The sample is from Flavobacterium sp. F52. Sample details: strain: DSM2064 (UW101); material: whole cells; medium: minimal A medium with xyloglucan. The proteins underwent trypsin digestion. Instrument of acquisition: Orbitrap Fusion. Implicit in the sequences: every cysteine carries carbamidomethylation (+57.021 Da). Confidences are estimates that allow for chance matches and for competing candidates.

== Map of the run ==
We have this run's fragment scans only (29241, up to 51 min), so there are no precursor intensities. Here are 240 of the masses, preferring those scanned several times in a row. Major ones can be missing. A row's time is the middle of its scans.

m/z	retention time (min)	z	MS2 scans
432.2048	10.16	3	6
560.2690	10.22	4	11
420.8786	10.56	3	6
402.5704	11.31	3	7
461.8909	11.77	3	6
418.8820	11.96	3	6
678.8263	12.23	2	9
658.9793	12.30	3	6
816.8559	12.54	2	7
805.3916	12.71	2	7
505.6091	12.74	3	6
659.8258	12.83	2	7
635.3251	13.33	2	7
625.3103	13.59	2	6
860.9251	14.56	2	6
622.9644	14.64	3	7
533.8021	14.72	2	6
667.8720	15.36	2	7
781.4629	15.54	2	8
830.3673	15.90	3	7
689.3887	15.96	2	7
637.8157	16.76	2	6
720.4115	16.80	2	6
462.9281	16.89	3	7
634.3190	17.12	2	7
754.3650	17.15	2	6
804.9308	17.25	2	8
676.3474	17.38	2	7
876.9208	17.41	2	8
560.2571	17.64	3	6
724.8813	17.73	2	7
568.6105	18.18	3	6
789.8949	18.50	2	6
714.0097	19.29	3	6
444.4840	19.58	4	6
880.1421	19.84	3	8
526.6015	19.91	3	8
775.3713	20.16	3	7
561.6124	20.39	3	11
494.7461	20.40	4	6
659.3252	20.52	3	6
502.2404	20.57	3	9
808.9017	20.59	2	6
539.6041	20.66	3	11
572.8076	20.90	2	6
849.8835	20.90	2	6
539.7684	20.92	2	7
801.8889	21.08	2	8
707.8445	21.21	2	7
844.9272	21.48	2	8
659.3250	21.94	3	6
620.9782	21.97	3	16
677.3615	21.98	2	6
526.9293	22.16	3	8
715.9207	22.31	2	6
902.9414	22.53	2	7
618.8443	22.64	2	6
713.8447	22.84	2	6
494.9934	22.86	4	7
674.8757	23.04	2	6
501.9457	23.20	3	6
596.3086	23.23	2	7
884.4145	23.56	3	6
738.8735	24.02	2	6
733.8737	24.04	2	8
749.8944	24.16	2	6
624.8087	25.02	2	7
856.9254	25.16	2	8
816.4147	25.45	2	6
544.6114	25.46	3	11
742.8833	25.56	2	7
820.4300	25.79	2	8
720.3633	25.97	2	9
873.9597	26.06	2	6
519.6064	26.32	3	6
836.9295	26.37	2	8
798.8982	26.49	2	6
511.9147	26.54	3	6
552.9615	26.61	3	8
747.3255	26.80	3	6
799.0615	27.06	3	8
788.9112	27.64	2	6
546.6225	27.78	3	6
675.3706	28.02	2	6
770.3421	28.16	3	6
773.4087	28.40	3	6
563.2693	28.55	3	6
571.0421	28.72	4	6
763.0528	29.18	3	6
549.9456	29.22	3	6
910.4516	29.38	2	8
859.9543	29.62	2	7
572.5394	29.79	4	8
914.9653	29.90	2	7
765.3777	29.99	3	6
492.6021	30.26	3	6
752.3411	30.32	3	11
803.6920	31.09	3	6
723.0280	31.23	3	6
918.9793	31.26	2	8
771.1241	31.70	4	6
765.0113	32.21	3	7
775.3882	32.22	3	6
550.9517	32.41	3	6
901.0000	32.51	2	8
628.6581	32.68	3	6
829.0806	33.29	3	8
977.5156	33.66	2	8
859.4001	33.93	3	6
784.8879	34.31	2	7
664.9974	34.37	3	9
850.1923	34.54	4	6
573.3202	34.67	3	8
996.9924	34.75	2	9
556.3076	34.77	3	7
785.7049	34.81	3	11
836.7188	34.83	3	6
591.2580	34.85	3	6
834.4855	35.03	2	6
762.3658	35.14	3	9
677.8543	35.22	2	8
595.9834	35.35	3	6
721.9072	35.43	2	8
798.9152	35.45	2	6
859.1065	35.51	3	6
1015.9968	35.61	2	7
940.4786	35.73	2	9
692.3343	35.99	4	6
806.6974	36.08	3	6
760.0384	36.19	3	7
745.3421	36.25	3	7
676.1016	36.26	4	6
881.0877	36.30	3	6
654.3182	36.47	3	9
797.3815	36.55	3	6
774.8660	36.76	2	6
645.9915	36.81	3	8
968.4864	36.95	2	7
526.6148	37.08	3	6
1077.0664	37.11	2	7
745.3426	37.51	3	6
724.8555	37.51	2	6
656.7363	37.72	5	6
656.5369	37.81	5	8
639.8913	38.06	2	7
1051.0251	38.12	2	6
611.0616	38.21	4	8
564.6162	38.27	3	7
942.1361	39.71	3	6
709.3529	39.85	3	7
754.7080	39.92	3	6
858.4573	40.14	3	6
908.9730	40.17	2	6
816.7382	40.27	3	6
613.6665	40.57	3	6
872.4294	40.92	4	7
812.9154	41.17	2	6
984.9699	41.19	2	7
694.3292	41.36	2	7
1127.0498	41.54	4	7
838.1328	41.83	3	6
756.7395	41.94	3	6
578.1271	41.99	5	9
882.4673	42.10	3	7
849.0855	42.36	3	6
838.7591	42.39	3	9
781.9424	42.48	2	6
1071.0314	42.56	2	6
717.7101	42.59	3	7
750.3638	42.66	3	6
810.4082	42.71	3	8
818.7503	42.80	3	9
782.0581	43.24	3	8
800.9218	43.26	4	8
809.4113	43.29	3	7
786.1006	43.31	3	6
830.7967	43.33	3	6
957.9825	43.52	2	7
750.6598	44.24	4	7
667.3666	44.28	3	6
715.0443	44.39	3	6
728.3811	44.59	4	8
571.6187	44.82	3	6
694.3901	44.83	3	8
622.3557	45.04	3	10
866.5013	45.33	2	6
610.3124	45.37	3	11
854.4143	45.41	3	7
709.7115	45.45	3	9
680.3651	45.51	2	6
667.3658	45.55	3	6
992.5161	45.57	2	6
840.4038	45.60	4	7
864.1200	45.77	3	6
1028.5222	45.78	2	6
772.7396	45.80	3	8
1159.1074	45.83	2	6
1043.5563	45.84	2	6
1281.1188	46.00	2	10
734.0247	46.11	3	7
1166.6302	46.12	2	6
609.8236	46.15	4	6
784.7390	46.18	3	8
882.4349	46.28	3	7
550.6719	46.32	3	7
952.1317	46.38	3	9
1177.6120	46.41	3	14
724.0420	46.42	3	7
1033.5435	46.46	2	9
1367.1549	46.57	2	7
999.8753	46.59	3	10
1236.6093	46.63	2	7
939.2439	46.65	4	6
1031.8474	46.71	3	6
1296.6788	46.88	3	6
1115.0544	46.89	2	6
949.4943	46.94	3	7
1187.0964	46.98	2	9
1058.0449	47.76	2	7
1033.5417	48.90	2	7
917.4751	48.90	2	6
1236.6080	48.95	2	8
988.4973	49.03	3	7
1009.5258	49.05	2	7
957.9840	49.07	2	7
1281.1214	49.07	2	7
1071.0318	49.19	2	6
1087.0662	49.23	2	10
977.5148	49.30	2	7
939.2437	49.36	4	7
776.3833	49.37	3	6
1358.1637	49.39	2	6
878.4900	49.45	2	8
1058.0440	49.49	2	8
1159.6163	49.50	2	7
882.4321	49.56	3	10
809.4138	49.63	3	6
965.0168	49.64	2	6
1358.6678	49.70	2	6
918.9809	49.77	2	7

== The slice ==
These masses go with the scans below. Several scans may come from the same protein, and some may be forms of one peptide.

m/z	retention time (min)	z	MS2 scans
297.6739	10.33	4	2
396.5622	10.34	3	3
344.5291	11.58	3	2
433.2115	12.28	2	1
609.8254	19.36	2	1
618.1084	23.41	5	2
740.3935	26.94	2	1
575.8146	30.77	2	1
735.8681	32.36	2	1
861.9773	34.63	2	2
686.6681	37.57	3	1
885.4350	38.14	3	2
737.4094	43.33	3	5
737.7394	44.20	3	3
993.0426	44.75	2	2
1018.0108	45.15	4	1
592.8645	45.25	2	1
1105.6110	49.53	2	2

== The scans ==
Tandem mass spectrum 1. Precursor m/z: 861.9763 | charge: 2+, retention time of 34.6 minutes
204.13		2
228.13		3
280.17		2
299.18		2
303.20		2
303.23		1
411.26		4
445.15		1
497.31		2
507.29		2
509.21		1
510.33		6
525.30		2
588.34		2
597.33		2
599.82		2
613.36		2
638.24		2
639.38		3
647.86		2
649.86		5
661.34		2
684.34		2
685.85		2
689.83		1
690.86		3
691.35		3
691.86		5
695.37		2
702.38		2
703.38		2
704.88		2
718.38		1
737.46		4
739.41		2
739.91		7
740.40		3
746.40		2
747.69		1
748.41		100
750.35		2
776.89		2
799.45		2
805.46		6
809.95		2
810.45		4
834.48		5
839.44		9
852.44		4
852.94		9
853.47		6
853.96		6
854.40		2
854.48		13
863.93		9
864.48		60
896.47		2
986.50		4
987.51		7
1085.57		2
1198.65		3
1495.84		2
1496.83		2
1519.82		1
Peptide candidates:
1. NIPTVLVFHNGEVVGK	0.99
What each peak is: y2 204.13, b2 228.13, y3 303.20, internal-IPTV 411.26, a5 497.31, b5-H2O 507.29, internal-PTVLV 510.33, b5 525.30, y6 588.34, y11 2+ 599.82, b12 2+ 661.34, y7 702.38, b7 737.46, y14-H2O 2+ 739.41, y14-NH3 2+ 739.91, y14 2+ 748.41, y8 839.44, p-NH3 2+ 853.47, y9 986.50, y10 1085.57, y11 1198.65, y14 1495.84, y14 iso1 1496.83, b14 1519.82

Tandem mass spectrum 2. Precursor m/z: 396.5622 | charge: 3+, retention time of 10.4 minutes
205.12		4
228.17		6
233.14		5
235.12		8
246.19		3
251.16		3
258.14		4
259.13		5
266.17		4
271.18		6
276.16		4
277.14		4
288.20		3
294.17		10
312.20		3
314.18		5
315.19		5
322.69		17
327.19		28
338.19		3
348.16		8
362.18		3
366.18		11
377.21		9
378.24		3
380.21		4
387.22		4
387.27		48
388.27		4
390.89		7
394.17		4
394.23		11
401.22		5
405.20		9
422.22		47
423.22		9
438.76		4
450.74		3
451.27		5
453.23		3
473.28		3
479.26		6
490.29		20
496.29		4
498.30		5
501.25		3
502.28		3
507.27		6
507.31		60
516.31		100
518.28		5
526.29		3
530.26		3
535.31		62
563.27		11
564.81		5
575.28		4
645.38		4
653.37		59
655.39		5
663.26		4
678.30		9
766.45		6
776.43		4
Peptide candidates:
1. RHQLHEVIR	0.99
From: starch synthase (glgA_2, A0A1G5CD06, Flavobacterium anhuiense)
What each peak is: a2 266.17, y2-NH3 271.18, b2-H2O 276.16, b2-NH3 277.14, y2 288.20, b2 294.17, y5 2+ 327.19, internal-HEV-H2O 348.16, internal-HEV 366.18, y3 387.27, p-NH3 3+ 390.89, a3 394.23, b3-NH3 405.20, b3 422.22, y7-H2O 2+ 438.76, b7 2+ 450.74, internal-LHEV 479.26, y4-H2O 498.30, a4 507.31, y4 516.31, b4-NH3 518.28, b4 535.31, y5 653.37, y6 766.45

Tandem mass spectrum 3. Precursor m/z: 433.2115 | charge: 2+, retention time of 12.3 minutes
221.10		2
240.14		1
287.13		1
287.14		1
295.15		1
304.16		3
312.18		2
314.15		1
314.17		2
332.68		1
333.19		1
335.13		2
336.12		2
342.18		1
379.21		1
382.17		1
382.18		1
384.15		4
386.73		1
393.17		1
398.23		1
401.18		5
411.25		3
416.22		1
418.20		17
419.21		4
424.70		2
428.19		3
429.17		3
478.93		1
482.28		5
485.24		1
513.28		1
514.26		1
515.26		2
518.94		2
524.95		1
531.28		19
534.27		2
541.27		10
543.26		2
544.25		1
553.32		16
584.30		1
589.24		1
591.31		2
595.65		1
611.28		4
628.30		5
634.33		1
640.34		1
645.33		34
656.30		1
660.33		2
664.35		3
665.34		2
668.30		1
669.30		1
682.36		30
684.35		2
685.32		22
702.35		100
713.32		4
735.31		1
Peptide candidates:
1. YGNINER	0.99
From: starch synthase (glgA_2, A0A1G5CD06, Flavobacterium anhuiense)
What each peak is: b2 221.10, y2 304.16, b3 335.13, internal-NIN 342.18, y3-NH3 401.18, y3 418.20, p-NH3 2+ 424.70, y4-H2O 513.28, y4-NH3 514.26, y4 531.28, b5-H2O 544.25, y5-NH3 628.30, y5 645.33, y6-H2O 684.35, y6-NH3 685.32, y6 702.35
Looks chimeric with: ALEAAVHR, charge 2, m/z 433.75; its peaks: y2 312.18, b3 314.17, y3 411.25, y4 482.28, y5 553.32, y6 682.36

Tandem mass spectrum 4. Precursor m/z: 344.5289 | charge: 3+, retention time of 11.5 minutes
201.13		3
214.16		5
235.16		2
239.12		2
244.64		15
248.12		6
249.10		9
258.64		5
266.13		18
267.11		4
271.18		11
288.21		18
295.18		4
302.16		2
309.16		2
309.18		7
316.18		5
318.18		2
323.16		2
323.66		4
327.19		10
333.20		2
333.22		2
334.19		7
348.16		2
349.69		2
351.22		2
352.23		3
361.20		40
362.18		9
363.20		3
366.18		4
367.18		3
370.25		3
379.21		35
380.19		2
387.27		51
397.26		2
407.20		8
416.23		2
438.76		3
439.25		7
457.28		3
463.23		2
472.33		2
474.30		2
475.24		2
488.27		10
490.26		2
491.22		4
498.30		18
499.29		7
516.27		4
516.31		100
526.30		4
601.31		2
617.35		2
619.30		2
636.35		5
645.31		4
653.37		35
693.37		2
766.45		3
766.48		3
Against scan 2, the neutral mass is about 156.10 Da lighter. The peaks in common include scan 2's y2, y3, y4, y5, y5 2+ and y6. Moved by the same mass: scan 2's b3 to 266.13 (b2 here), b4 to 379.21 (b3 here).
Peptide candidates:
1. HQLHEVIR	0.99
From: starch synthase (glgA_2, A0A1G5CD06, Flavobacterium anhuiense)
What each peak is: b2-H2O 248.12, b2-NH3 249.10, b4 2+ 258.64, b2 266.13, y2-NH3 271.18, y2 288.21, y5-H2O 2+ 318.18, b5 2+ 323.16, y5 2+ 327.19, a3 351.22, b3-H2O 361.20, b3-NH3 362.18, y3-NH3 370.25, b3 379.21, internal-LHE 380.19, y3 387.27, y7-H2O 2+ 438.76, y7-NH3 2+ 439.25, a4 488.27, y4-H2O 498.30, y4-NH3 499.29, b4 516.27, y4 516.31, y5-NH3 636.35, b5 645.31, y5 653.37, y6 766.45

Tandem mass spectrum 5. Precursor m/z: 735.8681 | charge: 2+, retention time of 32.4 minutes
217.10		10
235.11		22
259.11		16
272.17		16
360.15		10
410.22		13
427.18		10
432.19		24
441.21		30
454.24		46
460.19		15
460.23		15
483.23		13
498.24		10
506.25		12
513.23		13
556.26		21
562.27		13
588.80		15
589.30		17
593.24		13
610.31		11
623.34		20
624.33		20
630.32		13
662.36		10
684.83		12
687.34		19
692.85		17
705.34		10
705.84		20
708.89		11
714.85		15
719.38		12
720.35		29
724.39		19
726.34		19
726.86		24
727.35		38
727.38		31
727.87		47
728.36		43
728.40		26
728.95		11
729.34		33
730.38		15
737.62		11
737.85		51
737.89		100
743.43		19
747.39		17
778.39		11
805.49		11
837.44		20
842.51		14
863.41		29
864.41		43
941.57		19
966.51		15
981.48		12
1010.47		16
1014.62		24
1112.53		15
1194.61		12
Peptide candidates:
1. SFITDRFNLSDR	0.90
What each peak is: b2-H2O 217.10, b2 235.11, y3-NH3 360.15, y7 2+ 454.24, y9 2+ 562.27, y10-NH3 2+ 610.31, b6 720.35, p-H2O 2+ 726.86, p-NH3 2+ 727.35, b8 981.48

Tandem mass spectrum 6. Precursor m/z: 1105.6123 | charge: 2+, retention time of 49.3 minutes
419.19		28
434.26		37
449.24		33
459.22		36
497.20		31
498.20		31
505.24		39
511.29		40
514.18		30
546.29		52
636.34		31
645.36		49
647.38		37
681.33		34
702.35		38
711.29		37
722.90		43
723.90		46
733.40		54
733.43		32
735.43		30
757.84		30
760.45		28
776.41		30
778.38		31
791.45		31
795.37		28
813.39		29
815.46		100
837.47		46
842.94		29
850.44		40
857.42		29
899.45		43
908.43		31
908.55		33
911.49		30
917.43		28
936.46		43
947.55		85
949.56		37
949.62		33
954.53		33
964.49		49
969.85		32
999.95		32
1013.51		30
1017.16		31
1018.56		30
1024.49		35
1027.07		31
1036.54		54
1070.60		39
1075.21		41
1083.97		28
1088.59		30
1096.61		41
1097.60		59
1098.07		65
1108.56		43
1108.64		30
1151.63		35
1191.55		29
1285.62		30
Peptide candidates:
1. GTFFINDKLNITLSTLGSIR	0.90
What each peak is: y7 733.43, b7 795.37, y9 947.55, b19 2+ 1018.56, b9 1036.54, p-H2O 2+ 1096.61

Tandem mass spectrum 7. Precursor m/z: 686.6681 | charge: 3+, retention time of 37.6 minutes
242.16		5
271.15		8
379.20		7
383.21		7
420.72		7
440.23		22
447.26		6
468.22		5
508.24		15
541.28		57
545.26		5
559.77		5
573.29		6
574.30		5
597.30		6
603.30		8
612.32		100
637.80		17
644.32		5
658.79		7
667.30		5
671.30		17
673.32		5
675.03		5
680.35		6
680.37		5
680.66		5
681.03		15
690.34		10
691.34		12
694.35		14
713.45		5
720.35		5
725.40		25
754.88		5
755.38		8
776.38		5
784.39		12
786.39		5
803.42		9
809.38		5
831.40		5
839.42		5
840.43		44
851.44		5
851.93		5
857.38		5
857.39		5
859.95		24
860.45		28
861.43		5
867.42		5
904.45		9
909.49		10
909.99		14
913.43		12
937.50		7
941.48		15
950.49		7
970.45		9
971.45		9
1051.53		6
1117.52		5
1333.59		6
Peptide candidates:
1. SYKEYLEGFTDIATGHAR	0.99
What each peak is: y5 2+ 271.15, b3 379.20, y3 383.21, y8 2+ 420.72, y4 440.23, b4 508.24, y5 541.28, y11 2+ 573.29, y16 3+ 603.30, y6 612.32, y12 2+ 637.80, b11-NH3 2+ 658.79, b11 2+ 667.30, b5 671.30, p-H2O 3+ 680.66, y13 2+ 694.35, y7 725.40, b6 784.39, y15-H2O 2+ 831.40, y8 840.43, y16 2+ 904.45, b7 913.43, y9 941.48, b8 970.45, b8 iso1 971.45, b9 1117.52, b11 1333.59

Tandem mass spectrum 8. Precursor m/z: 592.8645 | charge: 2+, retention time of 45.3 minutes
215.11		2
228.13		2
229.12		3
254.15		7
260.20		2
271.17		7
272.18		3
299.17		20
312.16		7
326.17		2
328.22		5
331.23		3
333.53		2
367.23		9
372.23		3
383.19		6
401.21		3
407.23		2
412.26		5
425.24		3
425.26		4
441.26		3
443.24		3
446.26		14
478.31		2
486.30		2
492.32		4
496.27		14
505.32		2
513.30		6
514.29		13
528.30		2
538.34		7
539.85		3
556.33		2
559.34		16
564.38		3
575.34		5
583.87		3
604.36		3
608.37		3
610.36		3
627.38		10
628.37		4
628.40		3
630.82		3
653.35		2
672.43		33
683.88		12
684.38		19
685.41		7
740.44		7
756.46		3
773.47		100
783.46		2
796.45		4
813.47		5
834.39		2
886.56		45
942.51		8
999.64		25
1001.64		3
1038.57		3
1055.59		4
Peptide candidates:
1. ANLLTLLDAIK	0.99
What each peak is: internal-NL 228.13, y2 260.20, a3 271.17, b3 299.17, internal-LLT 328.22, y3 331.23, b4 412.26, y4 446.26, b5-NH3 496.27, b5 513.30, y5 559.34, p-H2O 2+ 583.87, b6-H2O 608.37, y6 672.43, y7-NH3 756.46, y7 773.47, y8 886.56, y9 999.64

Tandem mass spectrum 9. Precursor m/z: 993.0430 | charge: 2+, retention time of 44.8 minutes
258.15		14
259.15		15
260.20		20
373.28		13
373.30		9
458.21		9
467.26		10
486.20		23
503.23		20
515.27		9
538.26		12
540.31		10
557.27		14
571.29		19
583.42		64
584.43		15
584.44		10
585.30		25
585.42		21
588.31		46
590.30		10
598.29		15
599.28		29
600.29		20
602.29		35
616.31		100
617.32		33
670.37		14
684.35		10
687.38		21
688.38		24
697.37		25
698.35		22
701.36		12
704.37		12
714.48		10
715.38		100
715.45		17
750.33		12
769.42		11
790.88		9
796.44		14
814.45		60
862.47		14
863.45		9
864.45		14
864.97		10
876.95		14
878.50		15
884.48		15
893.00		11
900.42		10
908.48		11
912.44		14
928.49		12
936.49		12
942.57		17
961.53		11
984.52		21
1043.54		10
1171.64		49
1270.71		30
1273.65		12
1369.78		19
Peptide candidates:
1. LSGMNLVVNDLDMPLIIK	0.99
From: starch synthase (glgA_2, A0A1G5CD06, Flavobacterium anhuiense)
What each peak is: b3 258.15, y2 260.20, y3 373.28, b5-NH3 486.20, b5 503.23, y5 583.42, a6 588.31, b6-H2O 598.29, b6-NH3 599.28, b6 616.31, a7 687.38, b7-H2O 697.37, b7-NH3 698.35, b7 715.38, b8-H2O 796.44, b8 814.45, y16-NH3 2+ 884.48, b9 928.49, y17 2+ 936.49, y8 942.57, p-NH3 2+ 984.52, y10 1171.64, y11 1270.71, y12 1369.78

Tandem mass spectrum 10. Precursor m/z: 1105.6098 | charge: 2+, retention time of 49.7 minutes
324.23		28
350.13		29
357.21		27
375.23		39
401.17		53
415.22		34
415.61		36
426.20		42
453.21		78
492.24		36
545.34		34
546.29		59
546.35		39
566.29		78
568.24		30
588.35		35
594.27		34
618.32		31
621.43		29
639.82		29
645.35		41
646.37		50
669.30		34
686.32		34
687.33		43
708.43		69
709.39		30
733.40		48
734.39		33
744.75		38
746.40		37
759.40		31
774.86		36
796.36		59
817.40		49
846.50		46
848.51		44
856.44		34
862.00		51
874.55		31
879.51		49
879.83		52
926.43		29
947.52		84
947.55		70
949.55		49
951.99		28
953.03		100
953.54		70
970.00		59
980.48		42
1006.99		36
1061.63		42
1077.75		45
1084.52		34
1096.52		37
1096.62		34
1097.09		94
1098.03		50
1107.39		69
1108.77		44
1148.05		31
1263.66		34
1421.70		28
Peptide candidates:
1. GTFFINDKLNITLSTLGSIR	0.90
What each peak is: y3 375.23, b4 453.21, y5 545.34, b5 566.29, y13 2+ 708.43, y8 846.50, y16 2+ 879.51, y9 947.55, y17 2+ 953.03, p-H2O 2+ 1096.62, p-NH3 2+ 1097.09, b11 1263.66

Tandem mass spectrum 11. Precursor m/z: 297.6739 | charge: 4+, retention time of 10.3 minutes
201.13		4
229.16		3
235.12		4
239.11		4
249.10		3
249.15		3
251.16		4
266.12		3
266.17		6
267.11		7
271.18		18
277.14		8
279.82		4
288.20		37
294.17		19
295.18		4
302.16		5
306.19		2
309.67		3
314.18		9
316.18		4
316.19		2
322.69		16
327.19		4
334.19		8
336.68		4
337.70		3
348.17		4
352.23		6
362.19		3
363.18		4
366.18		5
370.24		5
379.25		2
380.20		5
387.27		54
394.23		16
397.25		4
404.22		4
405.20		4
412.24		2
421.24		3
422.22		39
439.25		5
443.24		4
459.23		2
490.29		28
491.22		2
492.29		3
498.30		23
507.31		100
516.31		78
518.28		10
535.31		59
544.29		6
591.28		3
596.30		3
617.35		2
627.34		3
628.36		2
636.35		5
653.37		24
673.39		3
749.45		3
The same neutral mass as scan 2, in a different charge state and at about the same time. The peaks in common include that scan's b2, b3, b4, y2, y3, y4, y5 and y5 2+.
Peptide candidates:
1. RHQLHEVIR	0.99
From: starch synthase (glgA_2, A0A1G5CD06, Flavobacterium anhuiense)
What each peak is: internal-HE-CO 239.11, internal-HE-H2O 249.10, internal-HQ 266.12, a2 266.17, internal-HE 267.11, y2-NH3 271.18, b2-NH3 277.14, y2 288.20, b2 294.17, y5 2+ 327.19, b5 2+ 336.68, internal-HEV-H2O 348.17, internal-HEV 366.18, y3-NH3 370.24, y3 387.27, a3 394.23, b3-H2O 404.22, b3-NH3 405.20, b3 422.22, y7-NH3 2+ 439.25, y4-H2O 498.30, a4 507.31, y4 516.31, b4-NH3 518.28, b4 535.31, y5-NH3 636.35, y5 653.37

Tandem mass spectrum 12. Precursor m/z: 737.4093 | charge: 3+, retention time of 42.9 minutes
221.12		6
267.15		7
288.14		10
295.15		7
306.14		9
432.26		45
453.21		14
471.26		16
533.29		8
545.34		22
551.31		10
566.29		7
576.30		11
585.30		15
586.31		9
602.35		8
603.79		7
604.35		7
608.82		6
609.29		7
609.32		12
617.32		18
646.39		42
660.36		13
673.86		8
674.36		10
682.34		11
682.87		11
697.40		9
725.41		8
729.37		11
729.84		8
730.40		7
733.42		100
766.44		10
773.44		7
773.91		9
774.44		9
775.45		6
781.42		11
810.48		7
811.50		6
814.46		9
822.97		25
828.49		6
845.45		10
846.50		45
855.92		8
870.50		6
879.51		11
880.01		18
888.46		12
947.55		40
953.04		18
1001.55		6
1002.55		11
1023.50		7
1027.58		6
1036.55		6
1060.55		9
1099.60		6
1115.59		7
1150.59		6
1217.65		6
Same neutral mass as scan 10, at another charge, but 7 min earlier. Shared peaks include that scan's b4, b5, y5, y8, y9, y16 2+ and y17 2+.
Peptide candidates:
1. GTFFINDKLNITLSTLGSIR	0.99
What each peak is: b3-H2O 288.14, b3 306.14, y4 432.26, b4 453.21, internal-INDK 471.26, y5 545.34, b5 566.29, y6 646.39, b12-H2O 2+ 673.86, b12-NH3 2+ 674.36, b12 2+ 682.87, b13-H2O 2+ 730.40, y7 733.42, b14-H2O 2+ 773.91, y15-NH3 2+ 814.46, y15 2+ 822.97, y8-H2O 828.49, y8 846.50, y16-H2O 2+ 870.50, y16 2+ 879.51, y16 2+ iso1 880.01, y9 947.55, y17 2+ 953.04, b9 1036.55, b10 1150.59

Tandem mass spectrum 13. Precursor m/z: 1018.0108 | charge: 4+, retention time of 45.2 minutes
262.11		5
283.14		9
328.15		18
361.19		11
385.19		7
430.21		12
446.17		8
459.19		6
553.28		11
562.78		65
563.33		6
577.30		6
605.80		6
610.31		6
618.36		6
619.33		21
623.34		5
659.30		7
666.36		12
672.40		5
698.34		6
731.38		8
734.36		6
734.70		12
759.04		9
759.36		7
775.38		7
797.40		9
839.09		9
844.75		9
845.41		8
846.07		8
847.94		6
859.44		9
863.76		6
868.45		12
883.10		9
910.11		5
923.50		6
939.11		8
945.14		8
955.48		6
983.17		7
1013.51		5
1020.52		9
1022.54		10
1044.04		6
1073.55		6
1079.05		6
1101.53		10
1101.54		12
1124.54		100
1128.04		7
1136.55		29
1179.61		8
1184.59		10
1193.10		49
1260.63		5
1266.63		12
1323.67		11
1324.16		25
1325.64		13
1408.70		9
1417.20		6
Peptide candidates:
1. NNSEITILHMLELPHQTNDAIFGGVSIPETMLFMQK	0.90
What each peak is: internal-PET 328.15, internal-FGGV 361.19, internal-PETM 459.19, y4 553.28, y9 2+ 562.78, y10-H2O 2+ 610.31, y10 2+ 619.33, b6 659.30, y5 666.36, b12 2+ 698.34, b19 3+ 734.36, b19 3+ iso1 734.70, y6 797.40, b22 3+ 844.75, b23 3+ 863.76, b8-NH3 868.45, p-H2O 4+ 1013.51, b9 1022.54, y9 1124.54, b20-NH3 2+ 1128.04, b20 2+ 1136.55, b21-NH3 2+ 1184.59, b21 2+ 1193.10, b11 1266.63, b24 2+ 1323.67, b24 2+ iso1 1324.16

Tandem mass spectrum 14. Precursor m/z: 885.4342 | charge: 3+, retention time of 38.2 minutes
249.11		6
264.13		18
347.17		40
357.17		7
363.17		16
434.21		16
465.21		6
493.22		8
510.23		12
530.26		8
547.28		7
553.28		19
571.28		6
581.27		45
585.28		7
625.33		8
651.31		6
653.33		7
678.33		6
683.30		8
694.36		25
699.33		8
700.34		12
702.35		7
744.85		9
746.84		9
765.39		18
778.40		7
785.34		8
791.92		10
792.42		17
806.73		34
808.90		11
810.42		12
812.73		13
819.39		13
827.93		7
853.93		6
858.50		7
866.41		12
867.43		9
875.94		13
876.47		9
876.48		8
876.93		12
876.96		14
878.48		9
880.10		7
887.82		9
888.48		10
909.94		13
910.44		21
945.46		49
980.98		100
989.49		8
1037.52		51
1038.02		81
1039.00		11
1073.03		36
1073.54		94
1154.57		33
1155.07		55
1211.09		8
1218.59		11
Peptide candidates:
1. FAQYAIAASDEAIKDAGLTNDNIDK	0.90
What each peak is: b3 347.17, internal-DAGL 357.17, internal-AQY 363.17, b4-NH3 493.22, b4 510.23, b5 581.27, b6 694.36, y6-H2O 700.34, b7 765.39, y15 2+ 808.90, y23 3+ 812.73, y7 819.39, y16 2+ 866.41, y17 2+ 909.94, y17 2+ iso1 910.44, y18 2+ 945.46, y19 2+ 980.98, y9 989.49, y20 2+ 1037.52, y20 2+ iso1 1038.02, y21 2+ 1073.03, y22 2+ 1154.57, y22 2+ iso1 1155.07, y23 2+ 1218.59

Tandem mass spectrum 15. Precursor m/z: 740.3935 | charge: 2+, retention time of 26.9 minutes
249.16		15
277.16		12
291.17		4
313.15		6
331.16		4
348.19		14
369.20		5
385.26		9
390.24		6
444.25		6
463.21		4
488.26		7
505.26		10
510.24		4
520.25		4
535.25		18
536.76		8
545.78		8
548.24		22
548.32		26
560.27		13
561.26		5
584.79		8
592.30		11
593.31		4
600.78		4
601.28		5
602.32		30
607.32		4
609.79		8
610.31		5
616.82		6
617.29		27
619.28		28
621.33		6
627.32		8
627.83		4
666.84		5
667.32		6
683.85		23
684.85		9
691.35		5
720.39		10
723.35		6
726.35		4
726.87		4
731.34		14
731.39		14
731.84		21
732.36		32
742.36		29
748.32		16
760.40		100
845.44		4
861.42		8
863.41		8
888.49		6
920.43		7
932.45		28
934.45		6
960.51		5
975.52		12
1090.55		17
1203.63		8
Peptide candidates:
1. LYIDSKPDYPLR	0.99
What each peak is: a2 249.16, b2 277.16, internal-DSK-H2O 313.15, internal-DSK 331.16, y3 385.26, b3 390.24, internal-IDSK 444.25, y8 2+ 488.26, b4 505.26, y9 2+ 545.78, y4 548.32, b5 592.30, y10-H2O 2+ 593.31, y10 2+ 602.32, y11 2+ 683.85, b6 720.39, p-H2O 2+ 731.39, y6 760.40, y7 888.49, y8 975.52, y9 1090.55, y10 1203.63

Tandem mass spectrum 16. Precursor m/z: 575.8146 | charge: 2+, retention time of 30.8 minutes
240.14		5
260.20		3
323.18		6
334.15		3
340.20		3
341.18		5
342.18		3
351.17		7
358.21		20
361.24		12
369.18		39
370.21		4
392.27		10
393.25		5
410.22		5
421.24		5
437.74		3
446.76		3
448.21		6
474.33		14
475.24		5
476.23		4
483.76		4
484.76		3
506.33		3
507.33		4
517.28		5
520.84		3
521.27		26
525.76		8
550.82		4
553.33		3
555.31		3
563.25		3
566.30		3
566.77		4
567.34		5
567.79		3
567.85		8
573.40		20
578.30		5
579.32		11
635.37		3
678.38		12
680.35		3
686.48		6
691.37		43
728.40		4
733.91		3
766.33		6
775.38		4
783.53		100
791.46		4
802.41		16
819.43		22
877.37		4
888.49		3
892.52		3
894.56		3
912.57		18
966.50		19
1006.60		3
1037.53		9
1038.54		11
Peptide candidates:
1. IAFQGLYPNK	0.99
What each peak is: y3-H2O 340.20, y3-NH3 341.18, y3 358.21, y7 2+ 410.22, y8-NH3 2+ 475.24, b5 517.28, y4 521.27, y6 691.37, y7-NH3 802.41, y7 819.43, y8 966.50, y9 1037.53, y9 iso1 1038.54

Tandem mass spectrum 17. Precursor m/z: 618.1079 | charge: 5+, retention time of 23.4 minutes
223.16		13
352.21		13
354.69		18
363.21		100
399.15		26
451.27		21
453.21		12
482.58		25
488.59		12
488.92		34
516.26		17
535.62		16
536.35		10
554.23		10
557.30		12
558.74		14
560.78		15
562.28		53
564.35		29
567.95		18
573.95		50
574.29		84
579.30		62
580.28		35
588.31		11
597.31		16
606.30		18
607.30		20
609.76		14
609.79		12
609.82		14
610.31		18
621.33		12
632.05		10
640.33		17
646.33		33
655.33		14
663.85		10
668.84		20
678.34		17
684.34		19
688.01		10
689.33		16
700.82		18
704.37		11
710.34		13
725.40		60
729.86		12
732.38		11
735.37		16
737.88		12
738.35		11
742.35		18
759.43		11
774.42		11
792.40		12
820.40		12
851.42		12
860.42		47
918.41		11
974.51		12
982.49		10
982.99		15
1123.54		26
Peptide candidates:
1. HLTVLHTNDVHSHIDPFPADDPRNPNK	0.90
What each peak is: a2 223.16, y6-NH3 2+ 354.69, y6 2+ 363.21, internal-PADD 399.15, b4 451.27, b9 2+ 516.26, b14 3+ 535.62, a5 536.35, b10-NH3 2+ 557.30, y10 2+ 562.28, b5 564.35, b15 3+ 573.95, b15 3+ iso1 574.29, internal-PRNPN 579.30, b16 3+ 606.30, y16 3+ 607.30, b17 3+ 655.33, b12-H2O 2+ 668.84, y12 2+ 684.34, y6 725.40, b13-NH3 2+ 737.88, b22 3+ 820.40, b15-H2O 2+ 851.42, b15 2+ 860.42, b17 2+ 982.49, b17 2+ iso1 982.99, y10 1123.54

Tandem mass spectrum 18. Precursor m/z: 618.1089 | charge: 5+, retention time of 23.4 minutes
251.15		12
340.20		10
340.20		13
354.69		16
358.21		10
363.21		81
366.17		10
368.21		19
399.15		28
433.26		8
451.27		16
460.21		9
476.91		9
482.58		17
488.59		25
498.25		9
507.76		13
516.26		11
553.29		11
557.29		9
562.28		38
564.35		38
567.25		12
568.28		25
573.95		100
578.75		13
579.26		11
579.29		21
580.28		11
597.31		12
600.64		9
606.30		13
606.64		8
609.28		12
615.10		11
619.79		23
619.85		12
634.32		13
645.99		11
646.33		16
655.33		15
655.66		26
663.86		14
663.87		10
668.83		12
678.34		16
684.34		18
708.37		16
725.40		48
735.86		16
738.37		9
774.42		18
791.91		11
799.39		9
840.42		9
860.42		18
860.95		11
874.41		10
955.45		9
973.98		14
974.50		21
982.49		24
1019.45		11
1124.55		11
The same precursor as scan 17 and at about the same time. Recurring here: that scan's b15 3+, b16 3+, b17 2+, b17 3+, y6, y6 2+, y10 2+ and y12 2+.
Peptide candidates:
1. HLTVLHTNDVHSHIDPFPADDPRNPNK	0.90
What each peak is: b2 251.15, y3-H2O 340.20, y6-NH3 2+ 354.69, y3 358.21, y6 2+ 363.21, internal-HID 366.17, internal-PADD 399.15, b4-H2O 433.26, b4 451.27, b9-NH3 2+ 507.76, b9 2+ 516.26, b10-NH3 2+ 557.29, y10 2+ 562.28, b5 564.35, b15 3+ 573.95, internal-PRNPN 579.29, b16 3+ 606.30, b11 2+ 634.32, b17 3+ 655.33, b12-H2O 2+ 668.83, y12 2+ 684.34, y6-NH3 708.37, y6 725.40, y7 840.42, b15 2+ 860.42, y8 955.45, b17-NH3 2+ 973.98, b17 2+ 982.49

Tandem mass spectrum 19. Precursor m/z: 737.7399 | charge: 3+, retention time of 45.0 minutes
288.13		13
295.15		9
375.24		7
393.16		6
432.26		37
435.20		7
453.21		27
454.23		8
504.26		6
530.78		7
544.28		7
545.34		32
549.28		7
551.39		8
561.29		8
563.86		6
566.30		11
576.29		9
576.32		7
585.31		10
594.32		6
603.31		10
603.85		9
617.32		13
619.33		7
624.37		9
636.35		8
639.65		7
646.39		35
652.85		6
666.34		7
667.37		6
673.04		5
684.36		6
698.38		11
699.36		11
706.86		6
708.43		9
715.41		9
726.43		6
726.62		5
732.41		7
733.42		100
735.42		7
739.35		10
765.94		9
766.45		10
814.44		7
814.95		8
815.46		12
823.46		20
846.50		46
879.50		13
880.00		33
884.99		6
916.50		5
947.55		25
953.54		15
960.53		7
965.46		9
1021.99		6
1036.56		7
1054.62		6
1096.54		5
Against scan 12, this peptide measures about 0.99 Da heavier. Shared peaks include that scan's b4, b5, y4, y5, y6, y7, y8 and y9. Shifted by that mass, divided by the ion's charge: that scan's y15 2+ to 823.46, y16 2+ to 880.00, y17 2+ to 953.54.
Peptide candidates:
1. GTFFIN(+0.98)DKLNITLSTLGSIR	0.90
2. GTFFINDKLN(+0.98)ITLSTLGSIR	0.10
The peaks do not settle the modification site.
What each peak is (best match): b3-H2O 288.13, y3 375.24, y4 432.26, b4-H2O 435.20, b4 453.21, y5 545.34, b5 566.30, b10 2+ 576.29, y6 646.39, y13 2+ 708.43, y7-H2O 715.41, y7 733.42, y14 2+ 765.94, y14 2+ iso1 766.45, y15-H2O 2+ 814.44, y15-NH3 2+ 814.95, y15 2+ 823.46, y8 846.50, y16 2+ 880.00, y9 947.55, y17 2+ 953.54

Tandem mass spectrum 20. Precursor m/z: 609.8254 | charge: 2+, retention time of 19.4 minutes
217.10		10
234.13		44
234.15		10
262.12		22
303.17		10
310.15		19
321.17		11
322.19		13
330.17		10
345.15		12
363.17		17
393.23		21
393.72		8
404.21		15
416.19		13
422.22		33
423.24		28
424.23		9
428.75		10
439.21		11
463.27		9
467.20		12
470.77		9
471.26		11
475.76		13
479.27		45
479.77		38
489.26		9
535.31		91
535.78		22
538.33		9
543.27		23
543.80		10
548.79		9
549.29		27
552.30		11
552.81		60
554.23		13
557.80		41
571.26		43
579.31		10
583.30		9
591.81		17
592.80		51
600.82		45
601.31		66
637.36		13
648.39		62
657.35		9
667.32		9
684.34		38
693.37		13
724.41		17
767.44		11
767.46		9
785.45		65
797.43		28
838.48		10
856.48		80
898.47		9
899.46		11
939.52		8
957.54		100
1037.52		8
Peptide candidates:
1. NFTAHIITSSK	0.99
What each peak is: a2 234.13, y2 234.15, y3-H2O 303.17, internal-TAH 310.15, y3 321.17, internal-AHI 322.19, b3-H2O 345.15, b3 363.17, y7 2+ 393.23, y4-H2O 404.21, b4-H2O 416.19, y4 422.22, y8 2+ 428.75, y9 2+ 479.27, y5 535.31, a5 543.27, y10-H2O 2+ 543.80, y10 2+ 552.81, b5-NH3 554.23, b5 571.26, p-H2O 2+ 600.82, p-NH3 2+ 601.31, y6 648.39, b6-NH3 667.32, b6 684.34, y7-H2O 767.44, y7 785.45, b7 797.43, y8-H2O 838.48, y8 856.48, b8 898.47, y9-H2O 939.52, y9 957.54

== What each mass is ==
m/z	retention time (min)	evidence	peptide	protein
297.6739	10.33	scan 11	RHQLHEVIR	starch synthase (A0A1G5CD06)
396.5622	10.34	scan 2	RHQLHEVIR	starch synthase (A0A1G5CD06)
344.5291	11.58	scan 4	HQLHEVIR	starch synthase (A0A1G5CD06)
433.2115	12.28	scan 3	YGNINER	starch synthase (A0A1G5CD06)
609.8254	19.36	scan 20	NFTAHIITSSK	-
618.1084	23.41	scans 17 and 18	HLTVLHTNDVHSHIDPFPADDPRNPNK	-
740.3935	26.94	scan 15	LYIDSKPDYPLR	-
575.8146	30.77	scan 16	IAFQGLYPNK	-
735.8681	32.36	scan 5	SFITDRFNLSDR	-
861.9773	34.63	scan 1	NIPTVLVFHNGEVVGK	-
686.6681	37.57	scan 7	SYKEYLEGFTDIATGHAR	-
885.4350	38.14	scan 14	FAQYAIAASDEAIKDAGLTNDNIDK	-
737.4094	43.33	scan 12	GTFFINDKLNITLSTLGSIR	-
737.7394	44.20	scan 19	GTFFIN(+0.98)DKLNITLSTLGSIR (site uncertain)	-
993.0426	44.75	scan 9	LSGMNLVVNDLDMPLIIK	starch synthase (A0A1G5CD06)
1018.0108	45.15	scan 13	NNSEITILHMLELPHQTNDAIFGGVSIPETMLFMQK	-
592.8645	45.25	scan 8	ANLLTLLDAIK	-
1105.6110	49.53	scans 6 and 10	GTFFINDKLNITLSTLGSIR	-

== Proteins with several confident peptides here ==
- Scans 2, 3, 4, 9 and 11: 4 peptides of starch synthase (glgA_2, A0A1G5CD06, Flavobacterium anhuiense). These scans cover residues 47-80 of its 268 residues.